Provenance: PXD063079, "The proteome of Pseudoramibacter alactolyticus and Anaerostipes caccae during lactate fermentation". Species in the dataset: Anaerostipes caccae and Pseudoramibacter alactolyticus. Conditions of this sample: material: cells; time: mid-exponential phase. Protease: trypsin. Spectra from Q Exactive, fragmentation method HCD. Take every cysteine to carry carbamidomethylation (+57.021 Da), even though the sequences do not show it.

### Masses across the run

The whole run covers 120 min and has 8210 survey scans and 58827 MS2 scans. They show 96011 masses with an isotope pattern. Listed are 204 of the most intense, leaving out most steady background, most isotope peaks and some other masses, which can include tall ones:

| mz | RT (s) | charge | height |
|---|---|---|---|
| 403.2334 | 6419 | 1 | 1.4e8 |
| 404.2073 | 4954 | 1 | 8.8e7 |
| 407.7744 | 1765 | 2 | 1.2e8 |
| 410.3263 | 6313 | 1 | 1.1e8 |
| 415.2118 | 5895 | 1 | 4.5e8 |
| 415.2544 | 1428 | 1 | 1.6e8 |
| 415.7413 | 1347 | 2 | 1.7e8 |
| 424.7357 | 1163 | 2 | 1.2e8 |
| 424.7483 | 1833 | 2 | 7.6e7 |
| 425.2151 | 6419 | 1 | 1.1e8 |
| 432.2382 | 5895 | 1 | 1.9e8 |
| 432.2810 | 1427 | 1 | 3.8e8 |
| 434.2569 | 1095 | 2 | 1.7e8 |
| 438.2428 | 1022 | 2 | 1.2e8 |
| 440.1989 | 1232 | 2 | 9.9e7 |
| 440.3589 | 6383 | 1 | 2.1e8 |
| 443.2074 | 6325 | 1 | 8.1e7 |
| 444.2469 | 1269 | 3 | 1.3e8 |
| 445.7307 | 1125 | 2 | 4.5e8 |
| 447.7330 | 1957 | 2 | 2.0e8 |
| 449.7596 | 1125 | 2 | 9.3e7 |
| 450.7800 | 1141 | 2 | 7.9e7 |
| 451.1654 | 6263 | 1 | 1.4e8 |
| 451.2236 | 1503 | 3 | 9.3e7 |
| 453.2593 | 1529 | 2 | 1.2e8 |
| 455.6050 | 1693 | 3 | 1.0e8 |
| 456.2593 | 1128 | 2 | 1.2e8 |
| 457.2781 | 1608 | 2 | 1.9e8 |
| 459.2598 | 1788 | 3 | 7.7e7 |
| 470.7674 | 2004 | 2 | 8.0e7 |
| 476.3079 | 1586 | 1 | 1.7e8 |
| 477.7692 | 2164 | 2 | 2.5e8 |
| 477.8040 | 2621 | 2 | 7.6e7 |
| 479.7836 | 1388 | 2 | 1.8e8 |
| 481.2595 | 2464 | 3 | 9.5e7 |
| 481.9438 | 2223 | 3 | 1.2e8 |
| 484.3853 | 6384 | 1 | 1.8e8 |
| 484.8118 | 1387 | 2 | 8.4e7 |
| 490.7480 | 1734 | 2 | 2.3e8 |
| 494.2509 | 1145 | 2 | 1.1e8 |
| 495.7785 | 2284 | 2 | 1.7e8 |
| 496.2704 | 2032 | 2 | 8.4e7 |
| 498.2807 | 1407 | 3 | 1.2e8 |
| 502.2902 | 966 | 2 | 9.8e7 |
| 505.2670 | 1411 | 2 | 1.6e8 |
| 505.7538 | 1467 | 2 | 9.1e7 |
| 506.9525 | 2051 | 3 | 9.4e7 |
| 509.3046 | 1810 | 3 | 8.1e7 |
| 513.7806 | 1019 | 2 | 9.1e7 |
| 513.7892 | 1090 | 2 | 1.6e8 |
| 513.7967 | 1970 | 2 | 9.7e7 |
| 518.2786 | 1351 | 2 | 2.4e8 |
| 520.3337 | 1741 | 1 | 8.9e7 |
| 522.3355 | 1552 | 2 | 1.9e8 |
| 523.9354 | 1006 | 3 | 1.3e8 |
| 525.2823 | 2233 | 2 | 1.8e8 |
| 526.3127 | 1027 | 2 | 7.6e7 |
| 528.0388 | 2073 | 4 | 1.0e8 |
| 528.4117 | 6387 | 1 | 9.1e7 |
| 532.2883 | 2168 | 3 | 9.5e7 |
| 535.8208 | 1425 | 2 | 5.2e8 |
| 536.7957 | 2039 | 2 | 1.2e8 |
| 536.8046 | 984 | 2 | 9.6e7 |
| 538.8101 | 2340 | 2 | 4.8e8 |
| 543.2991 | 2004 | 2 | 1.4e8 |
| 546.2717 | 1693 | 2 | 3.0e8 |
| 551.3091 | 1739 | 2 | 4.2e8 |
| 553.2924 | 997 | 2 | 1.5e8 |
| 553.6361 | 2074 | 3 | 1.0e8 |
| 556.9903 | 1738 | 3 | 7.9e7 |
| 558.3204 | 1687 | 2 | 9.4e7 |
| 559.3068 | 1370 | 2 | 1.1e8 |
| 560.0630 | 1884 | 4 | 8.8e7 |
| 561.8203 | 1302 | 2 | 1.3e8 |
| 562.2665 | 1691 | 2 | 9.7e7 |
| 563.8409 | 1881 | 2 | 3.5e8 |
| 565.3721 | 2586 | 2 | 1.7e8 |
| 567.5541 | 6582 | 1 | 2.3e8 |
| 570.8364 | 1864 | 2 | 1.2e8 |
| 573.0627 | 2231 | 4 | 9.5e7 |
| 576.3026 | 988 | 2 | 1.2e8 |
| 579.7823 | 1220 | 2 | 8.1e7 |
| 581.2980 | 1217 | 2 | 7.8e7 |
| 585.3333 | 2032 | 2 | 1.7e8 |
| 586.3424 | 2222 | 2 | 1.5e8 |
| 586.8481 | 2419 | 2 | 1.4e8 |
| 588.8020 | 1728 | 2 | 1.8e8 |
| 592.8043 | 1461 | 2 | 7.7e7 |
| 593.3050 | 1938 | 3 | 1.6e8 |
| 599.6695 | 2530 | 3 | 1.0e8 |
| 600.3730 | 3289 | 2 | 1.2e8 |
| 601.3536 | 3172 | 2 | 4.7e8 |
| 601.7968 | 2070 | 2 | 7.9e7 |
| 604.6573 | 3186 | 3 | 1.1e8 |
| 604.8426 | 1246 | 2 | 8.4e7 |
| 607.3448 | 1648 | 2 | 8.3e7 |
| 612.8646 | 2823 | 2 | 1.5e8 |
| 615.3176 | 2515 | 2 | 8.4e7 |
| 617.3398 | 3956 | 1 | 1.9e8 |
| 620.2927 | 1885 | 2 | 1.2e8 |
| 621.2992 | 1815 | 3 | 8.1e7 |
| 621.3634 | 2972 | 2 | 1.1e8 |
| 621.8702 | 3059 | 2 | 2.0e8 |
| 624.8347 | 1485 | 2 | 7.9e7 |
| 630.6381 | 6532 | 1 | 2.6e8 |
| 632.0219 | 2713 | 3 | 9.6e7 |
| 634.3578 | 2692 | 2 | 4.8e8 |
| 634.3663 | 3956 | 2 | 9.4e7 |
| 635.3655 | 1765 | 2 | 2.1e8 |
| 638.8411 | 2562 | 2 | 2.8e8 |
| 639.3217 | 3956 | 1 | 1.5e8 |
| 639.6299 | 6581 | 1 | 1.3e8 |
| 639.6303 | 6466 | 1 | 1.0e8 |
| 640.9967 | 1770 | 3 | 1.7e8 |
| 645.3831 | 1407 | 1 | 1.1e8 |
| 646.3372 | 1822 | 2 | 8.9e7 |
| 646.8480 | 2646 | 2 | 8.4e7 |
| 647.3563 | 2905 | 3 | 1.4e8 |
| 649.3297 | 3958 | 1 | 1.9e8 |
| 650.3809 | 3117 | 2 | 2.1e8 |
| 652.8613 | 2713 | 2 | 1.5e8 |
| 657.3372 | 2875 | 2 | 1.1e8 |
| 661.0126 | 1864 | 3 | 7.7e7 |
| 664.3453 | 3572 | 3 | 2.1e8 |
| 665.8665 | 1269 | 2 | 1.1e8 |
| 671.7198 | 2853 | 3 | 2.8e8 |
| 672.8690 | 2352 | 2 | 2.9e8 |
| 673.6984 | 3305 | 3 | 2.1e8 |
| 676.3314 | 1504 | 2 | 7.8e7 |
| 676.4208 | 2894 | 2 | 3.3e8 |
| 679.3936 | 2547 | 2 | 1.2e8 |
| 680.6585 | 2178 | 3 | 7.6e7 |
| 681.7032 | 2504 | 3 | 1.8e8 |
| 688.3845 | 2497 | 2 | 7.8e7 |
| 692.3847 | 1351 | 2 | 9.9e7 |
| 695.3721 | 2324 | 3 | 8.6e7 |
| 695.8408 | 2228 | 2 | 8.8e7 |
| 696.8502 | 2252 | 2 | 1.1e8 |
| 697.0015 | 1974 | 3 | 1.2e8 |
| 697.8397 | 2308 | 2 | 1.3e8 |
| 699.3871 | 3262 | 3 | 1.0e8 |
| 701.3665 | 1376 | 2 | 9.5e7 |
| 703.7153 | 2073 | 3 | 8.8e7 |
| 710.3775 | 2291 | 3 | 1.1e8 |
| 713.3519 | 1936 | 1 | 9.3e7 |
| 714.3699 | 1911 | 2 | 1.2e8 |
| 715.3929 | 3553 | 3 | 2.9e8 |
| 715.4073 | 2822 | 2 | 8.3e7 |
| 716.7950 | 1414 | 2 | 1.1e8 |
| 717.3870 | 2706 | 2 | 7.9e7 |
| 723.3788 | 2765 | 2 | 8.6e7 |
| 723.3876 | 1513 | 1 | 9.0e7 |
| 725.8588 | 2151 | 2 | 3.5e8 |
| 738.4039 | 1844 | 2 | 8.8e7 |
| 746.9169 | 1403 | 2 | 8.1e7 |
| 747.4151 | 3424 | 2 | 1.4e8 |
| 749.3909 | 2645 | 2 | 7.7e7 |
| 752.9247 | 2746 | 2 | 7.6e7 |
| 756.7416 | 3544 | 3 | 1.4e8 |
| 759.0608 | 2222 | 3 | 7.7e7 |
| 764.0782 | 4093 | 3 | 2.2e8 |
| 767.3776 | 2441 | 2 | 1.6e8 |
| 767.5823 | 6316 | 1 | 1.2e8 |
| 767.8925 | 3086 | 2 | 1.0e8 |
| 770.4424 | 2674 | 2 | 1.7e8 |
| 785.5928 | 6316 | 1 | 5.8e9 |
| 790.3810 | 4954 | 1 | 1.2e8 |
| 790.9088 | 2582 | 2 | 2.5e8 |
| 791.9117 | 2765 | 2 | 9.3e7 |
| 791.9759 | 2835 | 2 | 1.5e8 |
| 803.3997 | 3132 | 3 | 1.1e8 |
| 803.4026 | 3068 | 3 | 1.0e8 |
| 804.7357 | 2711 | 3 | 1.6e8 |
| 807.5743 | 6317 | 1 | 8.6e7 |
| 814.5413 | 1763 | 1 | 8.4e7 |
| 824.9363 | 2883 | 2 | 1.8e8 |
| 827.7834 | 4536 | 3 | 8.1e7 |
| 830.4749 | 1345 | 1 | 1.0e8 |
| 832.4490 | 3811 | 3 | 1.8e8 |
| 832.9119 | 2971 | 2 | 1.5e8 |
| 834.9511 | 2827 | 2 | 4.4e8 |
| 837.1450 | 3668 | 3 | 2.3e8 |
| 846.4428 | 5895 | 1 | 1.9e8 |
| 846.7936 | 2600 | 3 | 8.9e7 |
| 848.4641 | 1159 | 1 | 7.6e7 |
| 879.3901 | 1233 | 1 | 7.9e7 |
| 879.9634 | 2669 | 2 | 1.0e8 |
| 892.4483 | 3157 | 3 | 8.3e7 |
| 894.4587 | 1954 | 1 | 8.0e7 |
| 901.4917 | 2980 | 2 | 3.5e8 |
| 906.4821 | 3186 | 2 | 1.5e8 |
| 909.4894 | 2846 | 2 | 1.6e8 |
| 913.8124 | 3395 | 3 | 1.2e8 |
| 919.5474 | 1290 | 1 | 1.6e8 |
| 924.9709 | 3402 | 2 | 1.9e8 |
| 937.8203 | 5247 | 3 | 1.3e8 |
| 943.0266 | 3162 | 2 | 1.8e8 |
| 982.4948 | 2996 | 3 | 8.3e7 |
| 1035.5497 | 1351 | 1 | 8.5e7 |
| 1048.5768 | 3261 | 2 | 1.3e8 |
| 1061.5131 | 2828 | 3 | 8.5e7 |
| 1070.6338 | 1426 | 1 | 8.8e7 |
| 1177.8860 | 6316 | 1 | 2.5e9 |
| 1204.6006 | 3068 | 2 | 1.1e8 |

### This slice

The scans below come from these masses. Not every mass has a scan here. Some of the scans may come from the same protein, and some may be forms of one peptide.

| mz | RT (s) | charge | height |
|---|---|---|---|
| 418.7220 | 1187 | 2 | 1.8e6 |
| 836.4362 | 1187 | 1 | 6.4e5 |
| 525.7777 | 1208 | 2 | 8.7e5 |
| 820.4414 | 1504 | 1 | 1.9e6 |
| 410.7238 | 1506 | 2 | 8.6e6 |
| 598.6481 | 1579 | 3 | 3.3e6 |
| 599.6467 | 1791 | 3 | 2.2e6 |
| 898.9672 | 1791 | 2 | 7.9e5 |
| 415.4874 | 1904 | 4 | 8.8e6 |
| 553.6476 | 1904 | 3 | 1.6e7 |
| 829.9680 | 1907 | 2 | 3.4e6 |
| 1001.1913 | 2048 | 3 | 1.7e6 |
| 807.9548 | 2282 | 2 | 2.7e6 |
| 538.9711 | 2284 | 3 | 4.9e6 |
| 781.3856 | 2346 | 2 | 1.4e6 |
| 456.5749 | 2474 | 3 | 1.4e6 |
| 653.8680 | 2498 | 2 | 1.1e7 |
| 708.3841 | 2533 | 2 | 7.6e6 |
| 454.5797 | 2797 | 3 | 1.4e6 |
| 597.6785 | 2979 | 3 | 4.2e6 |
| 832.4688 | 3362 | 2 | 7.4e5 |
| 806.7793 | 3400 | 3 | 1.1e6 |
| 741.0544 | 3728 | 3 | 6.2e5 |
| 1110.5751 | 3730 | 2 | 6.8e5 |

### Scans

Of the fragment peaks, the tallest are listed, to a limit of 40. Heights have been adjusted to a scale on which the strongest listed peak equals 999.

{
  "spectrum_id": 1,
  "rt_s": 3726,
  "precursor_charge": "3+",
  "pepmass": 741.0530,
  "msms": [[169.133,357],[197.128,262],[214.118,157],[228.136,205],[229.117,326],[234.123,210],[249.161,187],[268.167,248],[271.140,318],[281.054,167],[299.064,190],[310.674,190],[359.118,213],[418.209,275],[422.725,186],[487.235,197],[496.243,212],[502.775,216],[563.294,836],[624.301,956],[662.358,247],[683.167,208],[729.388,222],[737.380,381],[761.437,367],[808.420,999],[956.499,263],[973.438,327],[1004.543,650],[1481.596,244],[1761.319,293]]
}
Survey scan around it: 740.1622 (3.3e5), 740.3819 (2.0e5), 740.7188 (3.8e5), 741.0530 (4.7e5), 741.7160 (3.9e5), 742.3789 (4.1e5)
Proposed peptide: GVNFVNLIDAGDPVAIGAAYDK via the M+2 peak (high, 90%)
From: Imidazole glycerol phosphate synthase subunit HisF (hisF, B0MA09, Anaerostipes caccae)
Fragment assignments: 496.243 is y4, 624.301 is y6, 737.380 is y7, 808.420 is y8, 1004.543 is y10, 502.775 is y10++, 271.140 is b3, 418.209 is b4, 268.167 is int PVA, 359.118 is int DAGD

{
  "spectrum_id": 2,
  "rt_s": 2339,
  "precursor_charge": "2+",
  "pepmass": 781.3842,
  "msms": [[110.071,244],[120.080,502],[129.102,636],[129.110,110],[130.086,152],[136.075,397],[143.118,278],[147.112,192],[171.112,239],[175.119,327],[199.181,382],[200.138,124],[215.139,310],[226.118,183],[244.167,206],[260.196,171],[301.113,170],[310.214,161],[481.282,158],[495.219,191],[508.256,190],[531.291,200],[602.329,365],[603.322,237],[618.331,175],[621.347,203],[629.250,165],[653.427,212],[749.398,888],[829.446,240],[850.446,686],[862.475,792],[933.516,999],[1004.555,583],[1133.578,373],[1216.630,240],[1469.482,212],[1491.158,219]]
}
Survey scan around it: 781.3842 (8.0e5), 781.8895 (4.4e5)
Proposed peptide: AGAGGDEAALFAADVAR (very high, 99%)
From: Peptide chain release factor 1 (prfA, B0M9E9, Anaerostipes caccae)
Fragment assignments: 175.119 is y1, 531.291 is y5, 602.329 is y6, 749.398 is y7, 862.475 is y8, 933.516 is y9, 1004.555 is y10, 1133.578 is y11, 629.250 is b8, 143.118 is int VA-CO, 171.112 is int VA, 301.113 is int AGGD, 120.080 is imm(F)

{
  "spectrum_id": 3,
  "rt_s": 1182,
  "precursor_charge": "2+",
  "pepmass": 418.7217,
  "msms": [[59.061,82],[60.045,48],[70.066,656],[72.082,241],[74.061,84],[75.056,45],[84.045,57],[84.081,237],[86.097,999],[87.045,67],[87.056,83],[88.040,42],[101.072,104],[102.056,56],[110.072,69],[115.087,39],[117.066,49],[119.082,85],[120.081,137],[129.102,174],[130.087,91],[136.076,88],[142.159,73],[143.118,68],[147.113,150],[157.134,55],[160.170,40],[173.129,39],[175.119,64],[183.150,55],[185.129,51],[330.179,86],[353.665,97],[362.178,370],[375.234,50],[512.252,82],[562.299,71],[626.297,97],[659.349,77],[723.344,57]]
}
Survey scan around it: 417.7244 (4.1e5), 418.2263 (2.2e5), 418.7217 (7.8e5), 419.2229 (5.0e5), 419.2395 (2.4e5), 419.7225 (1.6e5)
Proposed peptide: LPNAM[+15.9949]FK (very high, 98%)
From: Translation initiation factor IF-1 (infA, B0MGW0, Anaerostipes caccae)
Fragment assignments: 147.113 is y1, 512.252 is y4, 626.297 is y5, 723.344 is y6, 362.178 is y6++, 129.102 is y1-H2O, 130.087 is y1-NH3, 562.299 is y5-CH4SO, 659.349 is y6-CH4SO, 330.179 is y6-CH4SO++, 353.665 is y6-NH3++, 183.150 is a2, 70.066 is imm(P), 84.081 is imm(K-NH3), 86.097 is imm(L/I), 87.056 is imm(N), 120.081 is imm(F)

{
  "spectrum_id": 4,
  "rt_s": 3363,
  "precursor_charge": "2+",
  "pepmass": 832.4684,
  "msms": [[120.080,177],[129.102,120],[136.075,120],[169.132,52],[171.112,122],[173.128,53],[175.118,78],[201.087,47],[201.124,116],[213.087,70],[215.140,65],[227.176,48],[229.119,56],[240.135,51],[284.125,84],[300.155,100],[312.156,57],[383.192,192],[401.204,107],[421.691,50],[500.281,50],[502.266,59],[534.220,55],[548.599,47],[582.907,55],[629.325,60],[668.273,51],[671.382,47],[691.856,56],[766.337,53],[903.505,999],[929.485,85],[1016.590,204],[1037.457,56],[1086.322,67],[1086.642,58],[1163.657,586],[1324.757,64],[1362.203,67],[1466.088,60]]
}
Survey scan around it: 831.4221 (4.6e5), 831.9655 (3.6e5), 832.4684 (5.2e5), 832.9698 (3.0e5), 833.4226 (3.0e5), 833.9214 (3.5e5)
Proposed peptide: VAETVFIPFTVGGGIR via the M+1 peak (high, 90%)
From: Imidazole glycerol phosphate synthase subunit HisF (hisF, B0MA09, Anaerostipes caccae)
Fragment assignments: 175.118 is y1, 903.505 is y9, 1016.590 is y10, 1163.657 is y11, 171.112 is b2, 300.155 is b3, 401.204 is b4, 383.192 is b4-H2O, 629.325 is b6-H2O, 173.128 is int TV-CO, 201.087 is int AE, 201.124 is int TV, 502.266 is int PFTVG, 120.080 is imm(F)

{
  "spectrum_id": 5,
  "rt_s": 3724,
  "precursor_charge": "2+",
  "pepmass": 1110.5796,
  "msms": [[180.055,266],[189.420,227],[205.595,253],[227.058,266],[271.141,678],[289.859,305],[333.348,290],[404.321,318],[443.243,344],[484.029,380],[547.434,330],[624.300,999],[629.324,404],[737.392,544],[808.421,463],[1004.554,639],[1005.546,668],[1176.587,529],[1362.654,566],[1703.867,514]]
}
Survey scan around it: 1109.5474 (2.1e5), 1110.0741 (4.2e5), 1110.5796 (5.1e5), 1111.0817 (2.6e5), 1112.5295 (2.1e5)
Proposed peptide: GVNFVNLIDAGDPVAIGAAYDK via the M+1 peak (moderate, 80%); alternatively GVNFVN[+0.9840]LIDAGDPVAIGAAYDK (very low, 10%)
Deamidation and a 13C precursor both add about 1 Da.
From: Imidazole glycerol phosphate synthase subunit HisF (hisF, B0MA09, Anaerostipes caccae)
Fragment assignments (first sequence): 624.300 is y6, 737.392 is y7, 808.421 is y8, 1004.554 is y10, 1176.587 is y12, 1362.654 is y14, 271.141 is b3

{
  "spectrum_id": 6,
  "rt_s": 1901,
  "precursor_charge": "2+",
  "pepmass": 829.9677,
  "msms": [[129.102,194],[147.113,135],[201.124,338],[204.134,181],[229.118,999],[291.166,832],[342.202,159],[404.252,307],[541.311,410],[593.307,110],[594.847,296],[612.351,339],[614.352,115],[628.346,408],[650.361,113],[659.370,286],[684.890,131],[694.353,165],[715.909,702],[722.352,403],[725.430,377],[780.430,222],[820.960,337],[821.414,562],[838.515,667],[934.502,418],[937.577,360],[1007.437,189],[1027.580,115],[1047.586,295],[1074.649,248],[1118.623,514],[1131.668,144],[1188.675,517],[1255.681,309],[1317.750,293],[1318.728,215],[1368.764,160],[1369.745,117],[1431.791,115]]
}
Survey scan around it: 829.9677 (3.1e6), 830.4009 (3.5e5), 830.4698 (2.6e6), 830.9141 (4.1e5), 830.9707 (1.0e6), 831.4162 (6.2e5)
Proposed peptide: VEIEGGHVILAHISGK (very high, 99%)
From: Translation initiation factor IF-1 (infA, B0MGW0, Anaerostipes caccae)
Fragment assignments: 147.113 is y1, 204.134 is y2, 291.166 is y3, 404.252 is y4, 541.311 is y5, 612.351 is y6, 725.430 is y7, 838.515 is y8, 937.577 is y9, 1074.649 is y10, 1131.668 is y11, 1188.675 is y12, 594.847 is y12++, 659.370 is y13++, 715.909 is y14++, 780.430 is y15++, 229.118 is b2, 342.202 is b3, 722.352 is b7, 821.414 is b8, 934.502 is b9, 1047.586 is b10, 1118.623 is b11, 1255.681 is b12, 628.346 is b12++, 1368.764 is b13, 684.890 is b13++, 129.102 is y1-H2O, 650.361 is y13-H2O++, 201.124 is a2, 694.353 is a7, 820.960 is p-H2O++

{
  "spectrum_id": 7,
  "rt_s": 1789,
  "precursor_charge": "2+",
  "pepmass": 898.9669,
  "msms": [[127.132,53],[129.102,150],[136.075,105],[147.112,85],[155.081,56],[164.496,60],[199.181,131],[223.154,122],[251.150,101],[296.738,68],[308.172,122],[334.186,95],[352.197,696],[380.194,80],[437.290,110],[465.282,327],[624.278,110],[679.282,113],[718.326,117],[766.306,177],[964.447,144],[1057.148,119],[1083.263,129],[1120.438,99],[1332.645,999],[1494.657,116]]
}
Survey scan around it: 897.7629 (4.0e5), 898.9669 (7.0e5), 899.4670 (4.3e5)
Proposed peptide: LTHLPTGIVVSCQDEK (high, 90%)
From: Peptide chain release factor 1 (prfA, B0M9E9, Anaerostipes caccae)
Fragment assignments: 147.112 is y1, 679.282 is y5, 766.306 is y6, 964.447 is y8, 1332.645 is y12, 352.197 is b3, 465.282 is b4, 129.102 is y1-H2O, 334.186 is b3-H2O, 437.290 is a4, 223.154 is int HL-CO, 251.150 is int HL

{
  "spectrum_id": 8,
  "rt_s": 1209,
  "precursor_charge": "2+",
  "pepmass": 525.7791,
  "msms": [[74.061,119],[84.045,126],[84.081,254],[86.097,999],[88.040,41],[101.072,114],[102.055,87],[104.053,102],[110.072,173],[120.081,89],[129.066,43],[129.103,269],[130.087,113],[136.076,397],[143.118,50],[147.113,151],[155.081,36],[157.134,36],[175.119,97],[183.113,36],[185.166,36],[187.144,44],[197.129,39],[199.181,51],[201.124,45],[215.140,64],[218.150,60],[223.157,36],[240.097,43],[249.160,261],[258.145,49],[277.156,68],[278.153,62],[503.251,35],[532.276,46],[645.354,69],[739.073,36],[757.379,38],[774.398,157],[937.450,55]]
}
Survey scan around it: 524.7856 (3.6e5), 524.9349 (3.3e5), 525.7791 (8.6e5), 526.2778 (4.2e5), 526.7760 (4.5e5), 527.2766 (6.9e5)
Proposed peptide: LYELEQQK (very high, 99%)
From: Peptide chain release factor 1 (prfA, B0M9E9, Anaerostipes caccae)
Fragment assignments: 147.113 is y1, 532.276 is y4, 645.354 is y5, 774.398 is y6, 937.450 is y7, 277.156 is b2, 129.103 is y1-H2O, 130.087 is y1-NH3, 258.145 is y2-NH3, 757.379 is y6-NH3, 249.160 is a2, 84.045 is imm(E-H2O), 84.081 is imm(K-NH3), 86.097 is imm(L/I), 101.072 is imm(Q), 102.055 is imm(E), 136.076 is imm(Y)

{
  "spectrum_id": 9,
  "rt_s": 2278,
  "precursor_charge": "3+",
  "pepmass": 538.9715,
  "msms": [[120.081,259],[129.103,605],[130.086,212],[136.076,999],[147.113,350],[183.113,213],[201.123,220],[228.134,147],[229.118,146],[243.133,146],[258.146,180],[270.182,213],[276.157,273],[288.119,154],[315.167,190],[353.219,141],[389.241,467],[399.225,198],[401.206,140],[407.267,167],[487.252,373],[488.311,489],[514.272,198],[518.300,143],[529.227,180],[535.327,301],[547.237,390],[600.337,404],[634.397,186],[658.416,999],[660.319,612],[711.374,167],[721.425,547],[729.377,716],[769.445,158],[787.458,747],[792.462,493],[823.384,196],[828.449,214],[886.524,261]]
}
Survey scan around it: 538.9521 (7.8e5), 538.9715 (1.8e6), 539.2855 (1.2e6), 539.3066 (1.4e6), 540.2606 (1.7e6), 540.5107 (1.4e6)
Proposed peptide: AKSEAIEVEGIVLEK (very high, 99%)
From: Translation initiation factor IF-1 (infA, B0MGW0, Anaerostipes caccae)
Fragment assignments: 147.113 is y1, 276.157 is y2, 389.241 is y3, 488.311 is y4, 658.416 is y6, 787.458 is y7, 886.524 is y8, 487.252 is b5, 600.337 is b6, 729.377 is b7, 828.449 is b8, 129.103 is y1-H2O, 130.086 is y1-NH3, 258.146 is y2-H2O, 769.445 is y7-H2O, 183.113 is b2-NH3, 711.374 is b7-H2O, 201.123 is int EV-CO, 229.118 is int EV, 243.133 is int IE, 270.182 is int GIV, 288.119 is int SEA, 399.225 is int VEGI, 401.206 is int SEAI

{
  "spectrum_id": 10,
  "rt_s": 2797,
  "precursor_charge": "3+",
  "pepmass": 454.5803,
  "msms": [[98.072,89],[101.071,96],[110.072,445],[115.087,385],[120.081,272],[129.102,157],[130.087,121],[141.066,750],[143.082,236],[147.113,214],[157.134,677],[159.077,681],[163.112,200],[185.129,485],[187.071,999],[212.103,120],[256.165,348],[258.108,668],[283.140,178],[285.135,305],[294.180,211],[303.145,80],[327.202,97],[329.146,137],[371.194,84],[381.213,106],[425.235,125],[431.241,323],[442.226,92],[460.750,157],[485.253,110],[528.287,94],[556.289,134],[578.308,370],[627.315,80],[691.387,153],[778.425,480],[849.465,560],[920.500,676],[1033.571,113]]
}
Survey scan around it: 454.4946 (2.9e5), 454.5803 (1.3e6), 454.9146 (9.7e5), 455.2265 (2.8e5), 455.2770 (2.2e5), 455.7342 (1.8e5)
Proposed peptide: ADAALAASLFHFK (very high, 99%)
From: Imidazole glycerol phosphate synthase subunit HisF (hisF, B0MA09, Anaerostipes caccae)
Fragment assignments: 147.113 is y1, 294.180 is y2, 431.241 is y3, 578.308 is y4, 691.387 is y5, 778.425 is y6, 849.465 is y7, 425.235 is y7++, 920.500 is y8, 460.750 is y8++, 187.071 is b2, 258.108 is b3, 329.146 is b4, 442.226 is b5, 129.102 is y1-H2O, 130.087 is y1-NH3, 159.077 is a2, 115.087 is int AA-CO, 143.082 is int AA, 157.134 is int AL-CO, 185.129 is int AL, 256.165 is int AAL, 285.135 is int FH, 327.202 is int AALA, 371.194 is int DAAL, 485.253 is int SLFH, 110.072 is imm(H), 120.081 is imm(F)

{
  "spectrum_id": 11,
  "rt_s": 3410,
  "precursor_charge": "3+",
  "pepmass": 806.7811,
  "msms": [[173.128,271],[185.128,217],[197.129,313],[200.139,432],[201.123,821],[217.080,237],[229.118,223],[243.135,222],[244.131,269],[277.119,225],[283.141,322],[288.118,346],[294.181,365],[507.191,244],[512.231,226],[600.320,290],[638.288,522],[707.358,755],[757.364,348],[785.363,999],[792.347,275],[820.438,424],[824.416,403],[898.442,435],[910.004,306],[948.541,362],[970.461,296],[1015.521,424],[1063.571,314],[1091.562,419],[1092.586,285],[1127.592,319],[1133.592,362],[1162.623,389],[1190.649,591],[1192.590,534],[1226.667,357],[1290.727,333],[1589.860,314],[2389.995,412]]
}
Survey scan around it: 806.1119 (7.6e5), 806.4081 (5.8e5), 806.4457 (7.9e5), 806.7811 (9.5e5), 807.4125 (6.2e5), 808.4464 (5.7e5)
Proposed peptide: AKSEAIEVEGIVLEKLPNAMFK via the M+2 peak (high, 90%)
From: Translation initiation factor IF-1 (infA, B0MGW0, Anaerostipes caccae)
Fragment assignments: 294.181 is y2, 707.358 is y6, 820.438 is y7, 948.541 is y8, 1190.649 is y10, 200.139 is b2, 244.131 is b5++, 1127.592 is b11, 1226.667 is b12, 283.141 is int PNA, 288.118 is int SEA

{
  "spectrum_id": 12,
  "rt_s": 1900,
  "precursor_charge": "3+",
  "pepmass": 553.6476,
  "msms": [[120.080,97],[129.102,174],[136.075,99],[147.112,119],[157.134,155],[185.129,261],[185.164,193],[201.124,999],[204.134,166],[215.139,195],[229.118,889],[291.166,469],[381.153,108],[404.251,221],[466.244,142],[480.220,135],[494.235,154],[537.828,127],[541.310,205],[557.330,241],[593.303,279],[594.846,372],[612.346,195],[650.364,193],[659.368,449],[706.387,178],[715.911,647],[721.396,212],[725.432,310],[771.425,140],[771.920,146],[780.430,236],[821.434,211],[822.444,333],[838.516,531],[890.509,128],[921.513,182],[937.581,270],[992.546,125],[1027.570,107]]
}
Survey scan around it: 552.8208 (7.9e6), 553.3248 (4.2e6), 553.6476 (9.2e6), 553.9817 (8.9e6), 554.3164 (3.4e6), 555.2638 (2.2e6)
The same neutral mass as scan 6, in a different charge state and at about the same time. Shared peaks include that scan's y6, y7, y8, y9, y12++, y13++, y14++ and y15++.
Proposed peptide: VEIEGGHVILAHISGK (very high, 99%)
From: Translation initiation factor IF-1 (infA, B0MGW0, Anaerostipes caccae)
Fragment assignments: 147.112 is y1, 204.134 is y2, 291.166 is y3, 404.251 is y4, 541.310 is y5, 612.346 is y6, 725.432 is y7, 838.516 is y8, 937.581 is y9, 537.828 is y10++, 594.846 is y12++, 659.368 is y13++, 715.911 is y14++, 780.430 is y15++, 229.118 is b2, 129.102 is y1-H2O, 557.330 is y11-H2O++, 650.364 is y13-H2O++, 771.425 is y15-H2O++, 771.920 is y15-NH3++, 201.124 is a2, 157.134 is int LA-CO, 185.129 is int LA, 381.153 is int EGGH

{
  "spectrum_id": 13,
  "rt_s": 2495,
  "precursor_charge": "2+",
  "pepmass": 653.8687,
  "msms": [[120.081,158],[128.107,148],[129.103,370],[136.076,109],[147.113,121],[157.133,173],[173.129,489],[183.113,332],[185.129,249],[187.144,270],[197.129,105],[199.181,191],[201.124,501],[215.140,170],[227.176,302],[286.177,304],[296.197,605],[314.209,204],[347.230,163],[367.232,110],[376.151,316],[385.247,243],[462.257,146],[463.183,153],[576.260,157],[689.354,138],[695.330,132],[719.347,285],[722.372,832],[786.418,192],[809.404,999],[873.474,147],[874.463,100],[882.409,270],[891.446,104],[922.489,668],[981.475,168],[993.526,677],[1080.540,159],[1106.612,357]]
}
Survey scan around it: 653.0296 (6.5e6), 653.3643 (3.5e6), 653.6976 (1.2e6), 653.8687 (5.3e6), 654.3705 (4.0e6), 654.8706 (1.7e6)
Proposed peptide: VTLALSPYDLSK (very high, 99%)
From: Translation initiation factor IF-1 (infA, B0MGW0, Anaerostipes caccae)
Fragment assignments: 147.113 is y1, 347.230 is y3, 462.257 is y4, 722.372 is y6, 809.404 is y7, 922.489 is y8, 993.526 is y9, 1106.612 is y10, 201.124 is b2, 314.209 is b3, 385.247 is b4, 129.103 is y1-H2O, 183.113 is b2-H2O, 296.197 is b3-H2O, 367.232 is b4-H2O, 173.129 is a2, 157.133 is int LA-CO, 185.129 is int LA, 187.144 is int TL-CO, 197.129 is int TL-H2O, 215.140 is int TL, 286.177 is int TLA, 376.151 is int PYD, 463.183 is int SPYD, 136.076 is imm(Y)

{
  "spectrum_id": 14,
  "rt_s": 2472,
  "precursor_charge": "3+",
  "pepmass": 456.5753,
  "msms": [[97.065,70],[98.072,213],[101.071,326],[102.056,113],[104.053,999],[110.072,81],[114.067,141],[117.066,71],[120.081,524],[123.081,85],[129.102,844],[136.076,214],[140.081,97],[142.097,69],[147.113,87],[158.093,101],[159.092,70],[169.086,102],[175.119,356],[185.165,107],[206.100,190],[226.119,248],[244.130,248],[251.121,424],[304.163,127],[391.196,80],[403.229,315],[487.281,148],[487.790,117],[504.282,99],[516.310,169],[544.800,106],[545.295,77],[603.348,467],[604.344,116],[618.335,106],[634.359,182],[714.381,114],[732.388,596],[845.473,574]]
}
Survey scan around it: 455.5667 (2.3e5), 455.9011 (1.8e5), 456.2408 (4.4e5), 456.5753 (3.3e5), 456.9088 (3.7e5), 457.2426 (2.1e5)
Proposed peptide: MFDKLESLVER via the M+1 peak (very high, 99%)
From: Peptide chain release factor 1 (prfA, B0M9E9, Anaerostipes caccae)
Fragment assignments: 175.119 is y1, 304.163 is y2, 403.229 is y3, 516.310 is y4, 603.348 is y5, 732.388 is y6, 845.473 is y7, 487.281 is y8++, 544.800 is y9++, 618.335 is y10++, 158.093 is y1-NH3, 714.381 is y6-H2O, 251.121 is a2, 244.130 is int DK, 391.196 is int FDK, 504.282 is int FDKL, 102.056 is imm(E), 104.053 is imm(M), 120.081 is imm(F)

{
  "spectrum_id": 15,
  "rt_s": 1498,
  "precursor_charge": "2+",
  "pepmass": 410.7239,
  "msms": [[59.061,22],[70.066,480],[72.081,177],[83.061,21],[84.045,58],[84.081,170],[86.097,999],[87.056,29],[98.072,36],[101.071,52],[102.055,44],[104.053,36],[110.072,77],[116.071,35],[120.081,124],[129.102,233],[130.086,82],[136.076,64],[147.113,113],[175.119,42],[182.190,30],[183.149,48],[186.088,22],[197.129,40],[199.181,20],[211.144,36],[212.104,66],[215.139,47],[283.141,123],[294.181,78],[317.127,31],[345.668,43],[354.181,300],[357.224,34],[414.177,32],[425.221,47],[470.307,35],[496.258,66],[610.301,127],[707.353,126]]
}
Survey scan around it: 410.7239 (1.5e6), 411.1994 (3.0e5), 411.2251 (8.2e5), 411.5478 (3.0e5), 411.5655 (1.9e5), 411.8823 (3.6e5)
Compared with scan 3, this peptide measures about 16.00 Da lighter. The peaks in common include scan 3's y1. Shifted by that mass, divided by the ion's charge: that scan's y4 to 496.258, y5 to 610.301, y6 to 707.353, y6++ to 354.181.
Proposed peptide: LPNAMFK (very high, 99%)
From: Translation initiation factor IF-1 (infA, B0MGW0, Anaerostipes caccae)
Fragment assignments: 147.113 is y1, 294.181 is y2, 425.221 is y3, 496.258 is y4, 610.301 is y5, 707.353 is y6, 354.181 is y6++, 211.144 is b2, 129.102 is y1-H2O, 130.086 is y1-NH3, 345.668 is y6-NH3++, 183.149 is a2, 186.088 is int NA, 212.104 is int PN, 283.141 is int PNA, 317.127 is int NAM, 414.177 is int PNAM, 70.066 is imm(P), 84.081 is imm(K-NH3), 86.097 is imm(L/I), 87.056 is imm(N), 104.053 is imm(M), 120.081 is imm(F)

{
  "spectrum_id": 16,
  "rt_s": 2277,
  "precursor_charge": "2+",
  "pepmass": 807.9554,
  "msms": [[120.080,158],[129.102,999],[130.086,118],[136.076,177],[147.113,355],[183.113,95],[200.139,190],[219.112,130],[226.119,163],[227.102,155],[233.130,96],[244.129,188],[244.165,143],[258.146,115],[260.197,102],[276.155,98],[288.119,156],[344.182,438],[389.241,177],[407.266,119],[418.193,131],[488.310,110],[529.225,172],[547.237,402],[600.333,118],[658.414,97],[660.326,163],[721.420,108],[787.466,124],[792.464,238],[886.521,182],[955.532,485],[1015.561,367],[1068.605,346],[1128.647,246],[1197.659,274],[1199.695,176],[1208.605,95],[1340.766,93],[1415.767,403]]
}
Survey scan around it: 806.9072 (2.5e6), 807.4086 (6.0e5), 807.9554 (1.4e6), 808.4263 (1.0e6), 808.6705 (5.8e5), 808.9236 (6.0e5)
Same neutral mass as scan 9, at another charge and at about the same time. Recurring here: that scan's b6, y1, y2, y3, y4, y6, y7 and y8.
Proposed peptide: AKSEAIEVEGIVLEK (very high, 99%)
From: Translation initiation factor IF-1 (infA, B0MGW0, Anaerostipes caccae)
Fragment assignments: 147.113 is y1, 276.155 is y2, 389.241 is y3, 488.310 is y4, 658.414 is y6, 787.466 is y7, 886.521 is y8, 1015.561 is y9, 1128.647 is y10, 1199.695 is y11, 1415.767 is y13, 200.139 is b2, 600.333 is b6, 129.102 is y1-H2O, 130.086 is y1-NH3, 258.146 is y2-H2O, 183.113 is b2-NH3, 288.119 is int SEA

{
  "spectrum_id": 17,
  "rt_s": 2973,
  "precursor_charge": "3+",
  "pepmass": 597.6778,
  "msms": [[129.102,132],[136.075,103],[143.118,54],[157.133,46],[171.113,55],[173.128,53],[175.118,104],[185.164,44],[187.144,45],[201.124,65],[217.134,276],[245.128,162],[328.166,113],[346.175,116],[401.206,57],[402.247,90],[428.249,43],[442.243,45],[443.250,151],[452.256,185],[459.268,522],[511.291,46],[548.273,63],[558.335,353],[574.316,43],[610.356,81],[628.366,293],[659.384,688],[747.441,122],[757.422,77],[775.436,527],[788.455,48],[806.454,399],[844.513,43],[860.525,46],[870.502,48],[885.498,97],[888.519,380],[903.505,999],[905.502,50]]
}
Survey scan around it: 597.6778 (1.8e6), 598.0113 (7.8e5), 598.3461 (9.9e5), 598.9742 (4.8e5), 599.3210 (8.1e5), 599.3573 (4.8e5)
Proposed peptide: KVAETVFIPFTVGGGIR (very high, 99%)
From: Imidazole glycerol phosphate synthase subunit HisF (hisF, B0MA09, Anaerostipes caccae)
Fragment assignments: 175.118 is y1, 402.247 is y4, 459.268 is y5, 558.335 is y6, 659.384 is y7, 806.454 is y8, 903.505 is y9, 452.256 is y9++, 428.249 is b4, 628.366 is b6, 775.436 is b7, 888.519 is b8, 442.243 is y5-NH3, 885.498 is y9-H2O, 443.250 is y9-H2O++, 511.291 is b5-H2O, 610.356 is b6-H2O, 757.422 is b7-H2O, 870.502 is b8-H2O, 747.441 is a7, 860.525 is a8, 143.118 is int VA-CO, 171.113 is int VA, 173.128 is int TV-CO, 201.124 is int TV, 217.134 is int PF-CO, 245.128 is int PF, 328.166 is int PFT-H2O, 346.175 is int PFT, 401.206 is int VAET

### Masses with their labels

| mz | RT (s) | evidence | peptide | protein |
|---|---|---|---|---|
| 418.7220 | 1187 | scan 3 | LPNAM[+15.9949]FK | infA |
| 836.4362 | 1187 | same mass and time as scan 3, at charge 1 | LPNAM[+15.9949]FK | infA |
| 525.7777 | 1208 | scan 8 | LYELEQQK | prfA |
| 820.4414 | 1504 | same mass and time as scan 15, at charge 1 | LPNAMFK | infA |
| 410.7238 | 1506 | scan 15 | LPNAMFK | infA |
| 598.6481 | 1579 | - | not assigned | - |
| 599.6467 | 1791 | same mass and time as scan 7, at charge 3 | LTHLPTGIVVSCQDEK | prfA |
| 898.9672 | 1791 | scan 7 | LTHLPTGIVVSCQDEK | prfA |
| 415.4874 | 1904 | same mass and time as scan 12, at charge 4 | VEIEGGHVILAHISGK | infA |
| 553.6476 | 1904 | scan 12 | VEIEGGHVILAHISGK | infA |
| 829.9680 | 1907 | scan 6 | VEIEGGHVILAHISGK | infA |
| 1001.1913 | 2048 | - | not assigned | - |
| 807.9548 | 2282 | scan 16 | AKSEAIEVEGIVLEK | infA |
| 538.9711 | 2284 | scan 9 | AKSEAIEVEGIVLEK | infA |
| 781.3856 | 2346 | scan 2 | AGAGGDEAALFAADVAR | prfA |
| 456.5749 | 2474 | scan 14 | MFDKLESLVER via the M+1 peak | prfA |
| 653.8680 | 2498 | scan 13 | VTLALSPYDLSK | infA |
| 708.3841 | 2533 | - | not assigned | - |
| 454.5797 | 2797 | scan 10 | ADAALAASLFHFK | hisF |
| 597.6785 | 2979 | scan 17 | KVAETVFIPFTVGGGIR | hisF |
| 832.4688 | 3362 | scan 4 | VAETVFIPFTVGGGIR via the M+1 peak | hisF |
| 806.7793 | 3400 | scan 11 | AKSEAIEVEGIVLEKLPNAMFK via the M+2 peak | infA |
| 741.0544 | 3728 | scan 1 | GVNFVNLIDAGDPVAIGAAYDK via the M+2 peak | hisF |
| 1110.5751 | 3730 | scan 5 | GVNFVNLIDAGDPVAIGAAYDK via the M+1 peak (uncertain) | hisF |

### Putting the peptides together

- Scans 1, 4, 5, 10 and 17: 4 peptides of Imidazole glycerol phosphate synthase subunit HisF (hisF, B0MA09, Anaerostipes caccae). These scans cover residues 20-41, 68-84 and 221-233 of its 253 residues.
- Scans 2, 7, 8 and 14: 4 peptides of Peptide chain release factor 1 (prfA, B0M9E9, Anaerostipes caccae). These scans cover residues 1-11, 116-132, 244-259 and 276-283 of its 357 residues.
- Scans 3, 6, 9, 11, 12, 13, 15 and 16: 5 peptides of Translation initiation factor IF-1 (infA, B0MGW0, Anaerostipes caccae). These scans cover residues 2-39 and 53-64 of its 72 residues.